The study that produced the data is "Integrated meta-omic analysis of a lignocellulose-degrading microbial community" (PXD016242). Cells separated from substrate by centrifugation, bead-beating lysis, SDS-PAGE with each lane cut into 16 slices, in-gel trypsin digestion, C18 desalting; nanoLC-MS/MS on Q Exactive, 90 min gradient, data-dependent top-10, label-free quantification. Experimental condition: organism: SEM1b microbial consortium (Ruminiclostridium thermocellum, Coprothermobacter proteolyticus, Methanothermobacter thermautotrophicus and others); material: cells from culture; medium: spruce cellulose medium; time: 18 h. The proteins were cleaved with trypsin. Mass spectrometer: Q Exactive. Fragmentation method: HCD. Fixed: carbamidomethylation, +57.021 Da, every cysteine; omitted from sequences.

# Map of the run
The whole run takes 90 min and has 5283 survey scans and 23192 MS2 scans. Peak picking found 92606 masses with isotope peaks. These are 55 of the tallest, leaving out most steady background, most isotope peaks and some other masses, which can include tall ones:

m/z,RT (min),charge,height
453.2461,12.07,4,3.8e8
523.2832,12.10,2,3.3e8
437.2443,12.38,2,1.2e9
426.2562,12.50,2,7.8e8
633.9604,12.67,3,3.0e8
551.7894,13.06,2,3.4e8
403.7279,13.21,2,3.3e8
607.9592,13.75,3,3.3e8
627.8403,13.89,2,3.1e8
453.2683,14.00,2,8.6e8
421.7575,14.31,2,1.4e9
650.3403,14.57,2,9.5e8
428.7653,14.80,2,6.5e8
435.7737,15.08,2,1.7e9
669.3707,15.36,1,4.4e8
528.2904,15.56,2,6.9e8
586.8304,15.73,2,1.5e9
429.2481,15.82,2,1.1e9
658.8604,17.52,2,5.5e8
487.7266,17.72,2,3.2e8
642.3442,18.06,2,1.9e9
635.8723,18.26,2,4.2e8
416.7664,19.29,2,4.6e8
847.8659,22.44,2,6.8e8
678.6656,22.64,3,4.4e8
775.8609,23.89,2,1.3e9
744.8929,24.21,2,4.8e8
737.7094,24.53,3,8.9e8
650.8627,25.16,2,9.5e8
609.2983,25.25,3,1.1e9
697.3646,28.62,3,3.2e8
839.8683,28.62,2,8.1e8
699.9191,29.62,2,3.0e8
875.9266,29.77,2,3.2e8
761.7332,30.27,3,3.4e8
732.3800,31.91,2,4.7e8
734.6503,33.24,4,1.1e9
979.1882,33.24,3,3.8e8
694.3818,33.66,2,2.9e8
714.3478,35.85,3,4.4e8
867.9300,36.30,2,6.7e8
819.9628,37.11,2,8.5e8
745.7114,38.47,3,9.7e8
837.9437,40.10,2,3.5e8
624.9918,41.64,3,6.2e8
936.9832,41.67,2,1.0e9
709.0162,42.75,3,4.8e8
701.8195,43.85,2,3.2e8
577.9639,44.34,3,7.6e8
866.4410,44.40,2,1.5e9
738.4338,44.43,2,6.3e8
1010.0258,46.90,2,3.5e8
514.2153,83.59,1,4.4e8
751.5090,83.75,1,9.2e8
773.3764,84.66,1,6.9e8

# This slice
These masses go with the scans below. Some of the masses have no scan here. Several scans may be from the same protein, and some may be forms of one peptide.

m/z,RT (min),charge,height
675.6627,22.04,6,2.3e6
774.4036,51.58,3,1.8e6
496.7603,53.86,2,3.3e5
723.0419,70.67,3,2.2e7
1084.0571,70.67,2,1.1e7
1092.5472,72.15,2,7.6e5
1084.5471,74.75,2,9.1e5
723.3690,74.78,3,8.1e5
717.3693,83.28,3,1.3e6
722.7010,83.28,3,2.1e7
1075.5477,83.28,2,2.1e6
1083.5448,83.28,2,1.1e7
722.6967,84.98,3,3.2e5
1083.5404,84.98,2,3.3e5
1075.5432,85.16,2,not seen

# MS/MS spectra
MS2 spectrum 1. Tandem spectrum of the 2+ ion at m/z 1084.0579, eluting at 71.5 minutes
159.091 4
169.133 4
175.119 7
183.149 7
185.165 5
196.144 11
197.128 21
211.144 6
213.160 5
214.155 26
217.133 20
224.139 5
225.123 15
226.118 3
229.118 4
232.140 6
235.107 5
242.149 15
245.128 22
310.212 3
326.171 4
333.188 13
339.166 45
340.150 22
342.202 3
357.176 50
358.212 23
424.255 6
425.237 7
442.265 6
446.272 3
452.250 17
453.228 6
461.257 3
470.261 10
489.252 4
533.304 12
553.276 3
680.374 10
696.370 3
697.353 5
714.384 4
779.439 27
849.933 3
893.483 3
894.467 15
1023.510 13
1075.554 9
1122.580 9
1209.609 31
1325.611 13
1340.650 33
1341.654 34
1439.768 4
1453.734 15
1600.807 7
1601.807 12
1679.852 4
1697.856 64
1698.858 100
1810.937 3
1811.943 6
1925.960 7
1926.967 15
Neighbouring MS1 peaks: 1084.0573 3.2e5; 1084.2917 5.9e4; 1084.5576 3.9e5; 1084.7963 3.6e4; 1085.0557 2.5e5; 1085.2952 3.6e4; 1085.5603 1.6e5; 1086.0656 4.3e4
Annotation:
- y1 +R, 175.12
- y2 +G, 232.14
- y3 +T, 333.19
- y4 +I, 446.27
- y5 +S, 533.30
- y6 +F, 680.37
- y7 +V, 779.44
- y8 +D, 894.47
- y9 +E, 1023.51
- y10 +V, 1122.58
- y11 +S, 1209.61
- y12 +M, 1340.65
- y13 +L, 1453.73
- y14 +F, 1600.81
- y15 +P, 1697.86
- y16 +L, 1810.94
- y17 +D, 1925.96
- b2 +QI, 242.15
- b3 +D, 357.18
- b4 +L, 470.26
- b6 +PF, 714.38
- y10-17^2, 553.28
- y15-18, 1679.85
- b2-18, 224.14
- b2-17, 225.12
- b3-18, 339.17
- b3-17, 340.15
- b4-18, 452.25
- b6-18, 696.37
- b6-17, 697.35
- a2, 214.16
- a4, 442.27
- parent-17^2, 1075.55
- internal LP-28, 183.15
- internal LP, 211.14
- internal PF-28, 217.13
- internal ID, 229.12
- internal FS, 235.11
- internal PF, 245.13
- internal DLP, 326.17
- internal IDL, 342.20
- internal LPF, 358.21
- internal PFLM, 489.25
- y12 isotope, 1341.65
- y14 isotope, 1601.81
- y15 isotope, 1698.86
- y16 isotope, 1811.94
- y17 isotope, 1926.97
First choice: QIDLPFLMSVEDVFSITGR, 99%
From: Elongation factor Tu (tuf, L7VVM9, Thermoclostridium stercorarium)

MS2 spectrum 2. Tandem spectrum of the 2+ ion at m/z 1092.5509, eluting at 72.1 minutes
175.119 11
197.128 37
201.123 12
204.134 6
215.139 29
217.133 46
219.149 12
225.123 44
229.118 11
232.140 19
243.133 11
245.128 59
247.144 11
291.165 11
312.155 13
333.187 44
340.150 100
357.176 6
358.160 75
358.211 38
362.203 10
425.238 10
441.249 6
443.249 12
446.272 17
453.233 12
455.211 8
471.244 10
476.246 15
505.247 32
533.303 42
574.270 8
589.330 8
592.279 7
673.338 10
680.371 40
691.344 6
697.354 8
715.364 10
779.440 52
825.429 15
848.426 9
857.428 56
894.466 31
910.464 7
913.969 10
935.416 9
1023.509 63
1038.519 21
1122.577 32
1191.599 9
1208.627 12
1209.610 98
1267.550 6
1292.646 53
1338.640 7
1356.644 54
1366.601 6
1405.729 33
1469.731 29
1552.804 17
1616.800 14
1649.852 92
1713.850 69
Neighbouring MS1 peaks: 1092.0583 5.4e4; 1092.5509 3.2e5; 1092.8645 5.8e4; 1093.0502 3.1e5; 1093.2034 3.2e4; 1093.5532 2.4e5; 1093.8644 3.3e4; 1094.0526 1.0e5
Relative to scan 1, the neutral mass is about 16.99 Da heavier. The peaks in common include scan 1's y4, y5, y6, y7, y8, y9, y10 and y11.
Annotation:
- y1 +R, 175.12
- y2 +G, 232.14
- y3 +T, 333.19
- y4 +I, 446.27
- y5 +S, 533.30
- y6 +F, 680.37
- y7 +V, 779.44
- y8 +D, 894.47
- y9 +E, 1023.51
- y10 +V, 1122.58
- y11 +S, 1209.61
- y12 +M(ox), 1356.64
- y13 +L, 1469.73
- y14 +F, 1616.80
- y15 +P, 1713.85
- y15^2, 857.43
- y16^2 +L, 913.97
- b2 +Q(deam)I, 243.13
- b3 +D, 358.16
- b4 +L, 471.24
- b6 +PF, 715.36
- y11-18, 1191.60
- y12-64, 1292.65
- y12-18, 1338.64
- y13-64, 1405.73
- y14-64, 1552.80
- y15-64, 1649.85
- y15-64^2, 825.43
- y15-18^2, 848.43
- b2-18, 225.12
- b3-18, 340.15
- b4-18, 453.23
- b6-18, 697.35
- a2, 215.14
- a4, 443.25
- internal SI, 201.12
- internal PF-28, 217.13
- internal VF-28, 219.15
- internal ID, 229.12
- internal PF, 245.13
- internal VF, 247.14
- internal LPF, 358.21
- internal PFLM(ox), 505.25
- internal PFLM(ox)S, 592.28
- internal PFLM(ox)SV, 691.34
First choice: Q(deam)IDLPFLM(ox)SVEDVFSITGR, 99%
From: Elongation factor Tu (tuf, L7VVM9, Thermoclostridium stercorarium)

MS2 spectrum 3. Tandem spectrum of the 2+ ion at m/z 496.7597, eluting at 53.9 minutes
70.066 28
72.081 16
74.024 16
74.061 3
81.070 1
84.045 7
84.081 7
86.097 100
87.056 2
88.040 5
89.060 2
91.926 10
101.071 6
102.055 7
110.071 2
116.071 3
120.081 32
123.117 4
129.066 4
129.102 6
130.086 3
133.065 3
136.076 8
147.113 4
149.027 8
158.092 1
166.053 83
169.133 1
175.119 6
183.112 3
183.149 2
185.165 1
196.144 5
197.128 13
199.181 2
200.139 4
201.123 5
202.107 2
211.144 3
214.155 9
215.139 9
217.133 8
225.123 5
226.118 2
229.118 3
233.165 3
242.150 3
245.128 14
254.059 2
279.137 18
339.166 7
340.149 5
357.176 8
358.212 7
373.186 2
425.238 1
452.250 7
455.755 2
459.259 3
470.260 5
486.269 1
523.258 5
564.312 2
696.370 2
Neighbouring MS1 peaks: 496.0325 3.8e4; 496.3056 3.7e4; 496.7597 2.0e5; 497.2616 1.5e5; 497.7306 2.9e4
Compared with scan 1, the neutral mass is about 1174.60 Da lighter. The peaks in common include scan 1's b2, b3 and b4. Moved by the same mass: that scan's y12 to 166.05 (y1 here), y13 to 279.14 (y2 here), y15 to 523.26 (y4 here).
Annotation:
- y1 +M(ox), 166.05
- y2 +L, 279.14
- y4 +PF, 523.26
- b2 +QI, 242.15
- b3 +D, 357.18
- b4 +L, 470.26
- y1-64, 102.06
- y2-64, 215.14
- y4-64, 459.26
- b2-17, 225.12
- b3-18, 339.17
- b3-17, 340.15
- b4-18, 452.25
- b6-18, 696.37
- a1, 101.07
- a2, 214.16
- internal LP-28, 183.15
- internal ID-28, 201.12
- internal LP, 211.14
- internal PF-28, 217.13
- internal ID, 229.12
- internal PF, 245.13
- internal LPF, 358.21
- immonium P, 70.07
- immonium Q-17, 84.05
- immonium L/I, 86.10
- immonium D, 88.04
- immonium F, 120.08
First choice: QIDLPFLM(ox), 99%
From: Elongation factor Tu (tuf, L7VVM9, Thermoclostridium stercorarium)

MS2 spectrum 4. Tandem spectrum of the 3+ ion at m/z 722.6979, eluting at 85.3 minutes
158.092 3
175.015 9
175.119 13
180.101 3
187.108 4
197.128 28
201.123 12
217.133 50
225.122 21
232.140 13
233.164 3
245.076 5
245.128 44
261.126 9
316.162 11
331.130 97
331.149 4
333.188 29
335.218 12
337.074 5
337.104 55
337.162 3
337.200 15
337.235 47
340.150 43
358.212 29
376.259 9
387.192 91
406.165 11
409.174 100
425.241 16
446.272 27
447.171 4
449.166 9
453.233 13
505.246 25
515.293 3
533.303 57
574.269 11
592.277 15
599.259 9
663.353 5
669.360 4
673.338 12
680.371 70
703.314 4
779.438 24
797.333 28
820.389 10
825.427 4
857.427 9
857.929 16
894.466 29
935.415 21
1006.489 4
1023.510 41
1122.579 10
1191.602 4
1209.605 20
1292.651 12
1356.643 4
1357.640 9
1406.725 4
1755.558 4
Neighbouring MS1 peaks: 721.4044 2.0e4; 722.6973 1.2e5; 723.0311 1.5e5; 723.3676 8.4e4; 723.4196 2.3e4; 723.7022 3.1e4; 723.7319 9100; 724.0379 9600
Relative to scan 1, this peptide measures about 1.03 Da lighter. The peaks in common include scan 1's y4, y5, y6, y7, y8, y9, y10 and y11.
Annotation:
- y1 +R, 175.12
- y2 +G, 232.14
- y3 +T, 333.19
- y4 +I, 446.27
- y5 +S, 533.30
- y6 +F, 680.37
- y7 +V, 779.44
- y8 +D, 894.47
- y9 +E, 1023.51
- y10 +V, 1122.58
- y11 +S, 1209.61
- y12 +M(ox), 1356.64
- y15^2 +PFL, 857.43
- b2 +(pyro)-QI, 225.12
- b3 +D, 340.15
- b4 +L, 453.23
- y1-17, 158.09
- y3-17, 316.16
- y5-18, 515.29
- y9-17, 1006.49
- y11-18, 1191.60
- y12-64, 1292.65
- y15-64^2, 825.43
- a2, 197.13
- a4, 425.24
- internal LPF, 358.21
- internal PFLM(ox), 505.25
- internal PFLM(ox)S, 592.28
- y15^2 isotope, 857.93
First choice: (pyro)-QIDLPFLM(ox)SVEDVFSITGR, 99%
From: Elongation factor Tu (tuf, L7VVM9, Thermoclostridium stercorarium)

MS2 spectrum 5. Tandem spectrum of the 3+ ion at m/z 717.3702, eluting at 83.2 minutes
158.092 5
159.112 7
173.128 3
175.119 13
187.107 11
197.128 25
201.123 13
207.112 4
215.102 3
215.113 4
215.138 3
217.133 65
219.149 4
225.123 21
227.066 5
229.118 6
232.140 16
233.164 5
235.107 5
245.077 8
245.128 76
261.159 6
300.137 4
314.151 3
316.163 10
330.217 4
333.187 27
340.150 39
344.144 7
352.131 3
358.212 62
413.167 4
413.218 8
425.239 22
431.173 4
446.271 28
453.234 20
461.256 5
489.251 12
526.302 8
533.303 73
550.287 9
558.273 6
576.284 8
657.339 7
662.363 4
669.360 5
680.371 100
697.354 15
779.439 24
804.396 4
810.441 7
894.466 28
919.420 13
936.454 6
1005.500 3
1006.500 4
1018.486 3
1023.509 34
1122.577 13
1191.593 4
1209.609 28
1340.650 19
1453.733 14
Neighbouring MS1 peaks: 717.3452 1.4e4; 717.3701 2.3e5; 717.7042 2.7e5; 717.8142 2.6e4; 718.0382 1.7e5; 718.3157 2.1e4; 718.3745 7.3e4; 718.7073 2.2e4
Compared with scan 4, the neutral mass is about 15.98 Da lighter. Shared peaks include scan 4's y4, y5, y6, y7, y8, y9, y10 and y11. Moved by the same mass: scan 4's y12 to 1340.65.
Annotation:
- y1 +R, 175.12
- y2 +G, 232.14
- y3 +T, 333.19
- y4 +I, 446.27
- y5 +S, 533.30
- y6 +F, 680.37
- y7 +V, 779.44
- y8 +D, 894.47
- y9 +E, 1023.51
- y10 +V, 1122.58
- y11 +S, 1209.61
- y12 +M, 1340.65
- y13 +L, 1453.73
- b2 +(pyro)-QI, 225.12
- b3 +D, 340.15
- b4 +L, 453.23
- b5 +P, 550.29
- b6 +F, 697.35
- b7 +L, 810.44
- y1-17, 158.09
- y2-17, 215.11
- y3-17, 316.16
- y6-18, 662.36
- y9-18, 1005.50
- y11-18, 1191.59
- b2-18, 207.11
- a2, 197.13
- a4, 425.24
- a6, 669.36
- internal SV-28, 159.11
- internal SI-28, 173.13
- internal SV, 187.11
- internal SI, 201.12
- internal DV, 215.10
- internal IT, 215.14
- internal PF-28, 217.13
- internal ED-18, 227.07
- internal ID, 229.12
- internal FL-28, 233.16
- internal FS, 235.11
- internal ED, 245.08
- internal PF, 245.13
- internal FL, 261.16
- internal VED, 344.14
- internal LPF, 358.21
- internal SVED, 431.17
- internal PFLM, 489.25
- internal PFLMS, 576.28
- y9-18 isotope, 1006.50
First choice: (pyro)-QIDLPFLMSVEDVFSITGR, 90%
From: Elongation factor Tu (tuf, L7VVM9, Thermoclostridium stercorarium)

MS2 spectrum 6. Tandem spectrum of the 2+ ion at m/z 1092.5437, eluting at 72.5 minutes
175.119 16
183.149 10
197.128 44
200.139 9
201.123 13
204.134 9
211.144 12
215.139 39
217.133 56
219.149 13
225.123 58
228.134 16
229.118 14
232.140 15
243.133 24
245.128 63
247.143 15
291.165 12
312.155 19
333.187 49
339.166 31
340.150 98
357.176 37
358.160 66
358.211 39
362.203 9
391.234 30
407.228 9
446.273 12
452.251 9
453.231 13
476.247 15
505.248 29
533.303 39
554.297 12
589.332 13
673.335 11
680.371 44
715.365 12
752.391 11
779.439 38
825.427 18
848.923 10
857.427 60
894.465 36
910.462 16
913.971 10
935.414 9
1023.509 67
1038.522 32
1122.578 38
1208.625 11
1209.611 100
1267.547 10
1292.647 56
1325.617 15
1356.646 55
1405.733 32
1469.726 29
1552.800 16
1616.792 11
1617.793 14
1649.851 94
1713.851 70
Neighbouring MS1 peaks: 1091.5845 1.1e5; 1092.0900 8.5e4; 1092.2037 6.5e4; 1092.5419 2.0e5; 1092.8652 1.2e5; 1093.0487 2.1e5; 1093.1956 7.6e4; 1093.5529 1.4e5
The same precursor as scan 2 and at about the same time. The peaks in common include scan 2's y10, y11, y12, y13, y14, y15, y15^2 and y16^2.
Annotation:
- y1 +R, 175.12
- y2 +G, 232.14
- y3 +T, 333.19
- y4 +I, 446.27
- y5 +S, 533.30
- y6 +F, 680.37
- y7 +V, 779.44
- y8 +D, 894.47
- y9 +E, 1023.51
- y10 +V, 1122.58
- y11 +S, 1209.61
- y12 +M(ox), 1356.65
- y13 +L, 1469.73
- y14 +F, 1616.79
- y15 +P, 1713.85
- y15^2, 857.43
- y16^2 +L, 913.97
- b2 +Q(deam)I, 243.13
- b3 +D, 358.16
- b6 +LPF, 715.37
- y12-64, 1292.65
- y13-64, 1405.73
- y14-64, 1552.80
- y15-64, 1649.85
- y15-64^2, 825.43
- b2-18, 225.12
- b3-18, 340.15
- b4-18, 453.23
- a2, 215.14
- internal LP-28, 183.15
- internal SI, 201.12
- internal LP, 211.14
- internal PF-28, 217.13
- internal VF-28, 219.15
- internal ID, 229.12
- internal PF, 245.13
- internal VF, 247.14
- internal LPF, 358.21
- internal PFLM(ox), 505.25
- y14 isotope, 1617.79
First choice: Q(deam)IDLPFLM(ox)SVEDVFSITGR, 99%
From: Elongation factor Tu (tuf, L7VVM9, Thermoclostridium stercorarium)

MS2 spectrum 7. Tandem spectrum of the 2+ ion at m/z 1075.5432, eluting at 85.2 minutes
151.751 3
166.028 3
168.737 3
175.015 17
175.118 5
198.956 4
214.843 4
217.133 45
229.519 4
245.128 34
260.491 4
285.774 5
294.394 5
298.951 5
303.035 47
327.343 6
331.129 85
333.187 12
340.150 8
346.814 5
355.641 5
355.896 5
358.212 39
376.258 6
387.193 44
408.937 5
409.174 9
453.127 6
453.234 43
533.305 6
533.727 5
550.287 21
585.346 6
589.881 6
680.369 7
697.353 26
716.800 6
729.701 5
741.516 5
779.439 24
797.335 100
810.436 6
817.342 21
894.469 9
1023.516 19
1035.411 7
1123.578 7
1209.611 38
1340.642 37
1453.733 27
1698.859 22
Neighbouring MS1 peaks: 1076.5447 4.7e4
Same neutral mass as scan 5, in a different charge state, but 2 min later. Shared peaks include scan 5's y5, y6, y7, y8, y9, y11, y12 and y13.
Annotation:
- y1 +R, 175.12
- y3 +TG, 333.19
- y5 +SI, 533.31
- y6 +F, 680.37
- y7 +V, 779.44
- y8 +D, 894.47
- y9 +E, 1023.52
- y11 +SV, 1209.61
- y12 +M, 1340.64
- y13 +L, 1453.73
- b3 +(pyro)-QID, 340.15
- b4 +L, 453.23
- b5 +P, 550.29
- b6 +F, 697.35
- b7 +L, 810.44
- internal LPF, 358.21
First choice: (pyro)-QIDLPFLMSVEDVFSITGR, 99%
From: Elongation factor Tu (tuf, L7VVM9, Thermoclostridium stercorarium)

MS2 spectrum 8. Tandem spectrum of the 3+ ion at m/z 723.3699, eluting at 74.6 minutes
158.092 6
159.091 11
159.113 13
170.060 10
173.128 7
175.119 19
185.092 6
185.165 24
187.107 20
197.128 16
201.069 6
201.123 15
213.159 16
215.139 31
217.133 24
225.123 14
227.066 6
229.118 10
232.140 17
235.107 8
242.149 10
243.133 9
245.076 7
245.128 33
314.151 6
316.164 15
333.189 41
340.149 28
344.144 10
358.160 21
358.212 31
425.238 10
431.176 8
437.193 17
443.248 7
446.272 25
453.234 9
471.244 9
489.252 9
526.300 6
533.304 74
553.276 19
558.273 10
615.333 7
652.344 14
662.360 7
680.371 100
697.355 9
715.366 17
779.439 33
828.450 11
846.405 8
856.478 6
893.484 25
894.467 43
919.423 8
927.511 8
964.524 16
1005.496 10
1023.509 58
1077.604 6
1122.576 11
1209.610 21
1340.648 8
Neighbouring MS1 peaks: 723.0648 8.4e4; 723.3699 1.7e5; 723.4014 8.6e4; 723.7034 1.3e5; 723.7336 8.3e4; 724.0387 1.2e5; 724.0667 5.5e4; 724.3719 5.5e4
Against scan 1, this peptide measures about 0.99 Da heavier. Recurring here: that scan's y5, y6, y7, y8, y9, y10, y11 and y12. Moved by the same mass: scan 1's b2 to 243.13, b3 to 358.16, b4 to 471.24, b6 to 715.37.
Annotation:
- y1 +R, 175.12
- y2 +G, 232.14
- y3 +T, 333.19
- y4 +I, 446.27
- y5 +S, 533.30
- y6 +F, 680.37
- y7 +V, 779.44
- y8 +D, 894.47
- y9 +E, 1023.51
- y10 +V, 1122.58
- y11 +S, 1209.61
- y12 +M, 1340.65
- b2 +Q(deam)I, 243.13
- b3 +D, 358.16
- b4 +L, 471.24
- b6 +PF, 715.37
- b7 +L, 828.45
- y1-17, 158.09
- y3-17, 316.16
- y6-18, 662.36
- y9-18, 1005.50
- y10-17^2, 553.28
- b2-18, 225.12
- b3-18, 340.15
- b4-18, 453.23
- b6-18, 697.36
- a2, 215.14
- a4, 443.25
- internal SV-28, 159.11
- internal SI-28, 173.13
- internal SV, 187.11
- internal SI, 201.12
- internal PF-28, 217.13
- internal ED-18, 227.07
- internal ID, 229.12
- internal FS, 235.11
- internal ED, 245.08
- internal PF, 245.13
- internal VED, 344.14
- internal LPF, 358.21
- internal SVED, 431.18
- internal PFLM, 489.25
First choice: Q(deam)IDLPFLMSVEDVFSITGR, 99%
From: Elongation factor Tu (tuf, L7VVM9, Thermoclostridium stercorarium)

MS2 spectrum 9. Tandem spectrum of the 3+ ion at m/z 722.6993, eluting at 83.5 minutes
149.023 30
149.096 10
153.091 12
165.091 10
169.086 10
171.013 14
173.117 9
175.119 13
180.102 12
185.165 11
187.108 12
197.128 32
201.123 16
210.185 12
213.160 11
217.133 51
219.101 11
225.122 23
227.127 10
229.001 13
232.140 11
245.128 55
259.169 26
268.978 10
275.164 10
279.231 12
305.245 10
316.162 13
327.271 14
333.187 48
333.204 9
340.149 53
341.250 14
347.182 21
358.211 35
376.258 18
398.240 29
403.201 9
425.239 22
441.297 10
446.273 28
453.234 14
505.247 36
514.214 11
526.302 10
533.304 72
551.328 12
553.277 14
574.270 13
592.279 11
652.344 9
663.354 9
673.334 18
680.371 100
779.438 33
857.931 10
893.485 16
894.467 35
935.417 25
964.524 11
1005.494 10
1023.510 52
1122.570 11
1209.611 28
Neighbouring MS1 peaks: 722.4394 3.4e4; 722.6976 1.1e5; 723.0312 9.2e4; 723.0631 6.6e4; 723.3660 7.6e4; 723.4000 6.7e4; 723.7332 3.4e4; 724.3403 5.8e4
Same precursor as scan 4, but 2 min earlier. Shared peaks include scan 4's y4, y5, y6, y7, y8, y9, y10 and y11.
Annotation:
- y1 +R, 175.12
- y2 +G, 232.14
- y3 +T, 333.19
- y4 +I, 446.27
- y5 +S, 533.30
- y6 +F, 680.37
- y7 +V, 779.44
- y8 +D, 894.47
- y9 +E, 1023.51
- y10 +V, 1122.57
- y11 +S, 1209.61
- b2 +(pyro)-QI, 225.12
- b3 +D, 340.15
- b4 +L, 453.23
- y3-17, 316.16
- y9-18, 1005.49
- y10-17^2, 553.28
- a2, 197.13
- a4, 425.24
- internal SV, 187.11
- internal SI, 201.12
- internal PF-28, 217.13
- internal PF, 245.13
- internal LPF, 358.21
- internal PFLM(ox), 505.25
- internal PFLM(ox)S, 592.28
First choice: (pyro)-QIDLPFLM(ox)SVEDVFSITGR, 99%
From: Elongation factor Tu (tuf, L7VVM9, Thermoclostridium stercorarium)

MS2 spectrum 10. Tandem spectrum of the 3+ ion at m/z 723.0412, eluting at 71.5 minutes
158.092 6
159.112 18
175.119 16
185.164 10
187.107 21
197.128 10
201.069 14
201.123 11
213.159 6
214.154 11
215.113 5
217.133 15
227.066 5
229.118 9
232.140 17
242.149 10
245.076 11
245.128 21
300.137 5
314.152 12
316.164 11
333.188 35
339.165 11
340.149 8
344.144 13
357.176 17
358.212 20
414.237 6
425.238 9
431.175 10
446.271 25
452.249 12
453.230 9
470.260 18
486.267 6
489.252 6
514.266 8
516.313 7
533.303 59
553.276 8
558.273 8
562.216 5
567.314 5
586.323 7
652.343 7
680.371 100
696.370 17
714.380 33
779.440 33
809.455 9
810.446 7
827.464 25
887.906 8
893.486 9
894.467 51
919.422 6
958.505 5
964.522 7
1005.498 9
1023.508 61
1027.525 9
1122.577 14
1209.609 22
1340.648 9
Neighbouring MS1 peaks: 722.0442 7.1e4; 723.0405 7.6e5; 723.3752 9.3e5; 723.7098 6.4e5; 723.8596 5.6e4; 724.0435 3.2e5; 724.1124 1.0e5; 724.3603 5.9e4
The same neutral mass as scan 1, at another charge and at about the same time. Shared peaks include that scan's y5, y6, y7, y8, y9, y10, y11 and y12.
Annotation:
- y1 +R, 175.12
- y2 +G, 232.14
- y3 +T, 333.19
- y4 +I, 446.27
- y5 +S, 533.30
- y6 +F, 680.37
- y7 +V, 779.44
- y8 +D, 894.47
- y9 +E, 1023.51
- y10 +V, 1122.58
- y11 +S, 1209.61
- y12 +M, 1340.65
- b2 +QI, 242.15
- b3 +D, 357.18
- b4 +L, 470.26
- b5 +P, 567.31
- b6 +F, 714.38
- b7 +L, 827.46
- b8 +M, 958.51
- y1-17, 158.09
- y2-17, 215.11
- y3-17, 316.16
- y9-18, 1005.50
- y10-17^2, 553.28
- b3-18, 339.17
- b3-17, 340.15
- b4-18, 452.25
- b4-17, 453.23
- b6-18, 696.37
- b7-18, 809.46
- b9-18, 1027.53
- a2, 214.15
- internal SV-28, 159.11
- internal SV, 187.11
- internal SI, 201.12
- internal PF-28, 217.13
- internal ED-18, 227.07
- internal ID, 229.12
- internal ED, 245.08
- internal PF, 245.13
- internal VED, 344.14
- internal LPF, 358.21
- internal SVED, 431.18
- internal PFLM, 489.25
First choice: QIDLPFLMSVEDVFSITGR, 99%
From: Elongation factor Tu (tuf, L7VVM9, Thermoclostridium stercorarium)

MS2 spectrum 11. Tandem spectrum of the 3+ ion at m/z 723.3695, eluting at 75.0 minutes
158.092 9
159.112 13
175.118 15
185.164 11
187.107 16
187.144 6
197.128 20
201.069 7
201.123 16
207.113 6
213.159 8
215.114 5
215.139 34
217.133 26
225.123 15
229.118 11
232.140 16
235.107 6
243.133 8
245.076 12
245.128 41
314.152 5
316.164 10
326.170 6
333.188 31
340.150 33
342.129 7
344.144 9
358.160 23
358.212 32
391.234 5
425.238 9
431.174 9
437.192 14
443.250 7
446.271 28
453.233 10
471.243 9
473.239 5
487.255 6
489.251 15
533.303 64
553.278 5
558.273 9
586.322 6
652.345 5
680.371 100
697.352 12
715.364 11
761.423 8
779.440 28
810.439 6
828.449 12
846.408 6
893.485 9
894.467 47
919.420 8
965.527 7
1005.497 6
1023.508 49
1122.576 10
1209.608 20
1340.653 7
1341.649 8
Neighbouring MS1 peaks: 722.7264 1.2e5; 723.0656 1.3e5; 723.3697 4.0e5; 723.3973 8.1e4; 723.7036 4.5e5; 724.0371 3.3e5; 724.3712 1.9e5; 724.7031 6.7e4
Same precursor as scan 8 and at about the same time. Shared peaks include scan 8's y5, y6, y7, y8, y9, y10, y11 and y12.
Annotation:
- y1 +R, 175.12
- y2 +G, 232.14
- y3 +T, 333.19
- y4 +I, 446.27
- y5 +S, 533.30
- y6 +F, 680.37
- y7 +V, 779.44
- y8 +D, 894.47
- y9 +E, 1023.51
- y10 +V, 1122.58
- y11 +S, 1209.61
- y12 +M, 1340.65
- b2 +Q(deam)I, 243.13
- b3 +D, 358.16
- b4 +L, 471.24
- b6 +PF, 715.36
- b7 +L, 828.45
- y1-17, 158.09
- y2-17, 215.11
- y3-17, 316.16
- y7-18, 761.42
- y9-18, 1005.50
- y10-17^2, 553.28
- b2-18, 225.12
- b3-18, 340.15
- b4-18, 453.23
- b6-18, 697.35
- b7-18, 810.44
- a2, 215.14
- a4, 443.25
- internal SV-28, 159.11
- internal SV, 187.11
- internal SI, 201.12
- internal FS-28, 207.11
- internal PF-28, 217.13
- internal ID, 229.12
- internal FS, 235.11
- internal ED, 245.08
- internal PF, 245.13
- internal DLP, 326.17
- internal VED, 344.14
- internal LPF, 358.21
- internal SVED, 431.17
- internal DLPF, 473.24
- internal PFLM, 489.25
- y12 isotope, 1341.65
First choice: Q(deam)IDLPFLMSVEDVFSITGR, 99%
From: Elongation factor Tu (tuf, L7VVM9, Thermoclostridium stercorarium)

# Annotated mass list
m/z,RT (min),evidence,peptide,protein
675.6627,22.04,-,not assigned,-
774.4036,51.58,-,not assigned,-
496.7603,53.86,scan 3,QIDLPFLM(ox),tuf
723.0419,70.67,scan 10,QIDLPFLMSVEDVFSITGR,tuf
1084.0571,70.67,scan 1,QIDLPFLMSVEDVFSITGR,tuf
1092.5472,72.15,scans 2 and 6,Q(deam)IDLPFLM(ox)SVEDVFSITGR,tuf
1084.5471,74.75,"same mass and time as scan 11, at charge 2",Q(deam)IDLPFLMSVEDVFSITGR,tuf
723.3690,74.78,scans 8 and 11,Q(deam)IDLPFLMSVEDVFSITGR,tuf
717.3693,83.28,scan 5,(pyro)-QIDLPFLMSVEDVFSITGR,tuf
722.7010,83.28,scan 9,(pyro)-QIDLPFLM(ox)SVEDVFSITGR,tuf
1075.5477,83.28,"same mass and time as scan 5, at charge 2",(pyro)-QIDLPFLMSVEDVFSITGR,tuf
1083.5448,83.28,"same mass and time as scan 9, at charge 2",(pyro)-QIDLPFLM(ox)SVEDVFSITGR,tuf
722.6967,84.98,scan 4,(pyro)-QIDLPFLM(ox)SVEDVFSITGR,tuf
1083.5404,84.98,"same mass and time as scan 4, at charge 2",(pyro)-QIDLPFLM(ox)SVEDVFSITGR,tuf
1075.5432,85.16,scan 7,(pyro)-QIDLPFLMSVEDVFSITGR,tuf

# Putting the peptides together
- Scans 1, 2, 3, 4, 5, 6, 7, 8, 9, 10 and 11: 2 peptides of Elongation factor Tu (tuf, L7VVM9, Thermoclostridium stercorarium). These scans cover residues 213-231 of its 402 residues.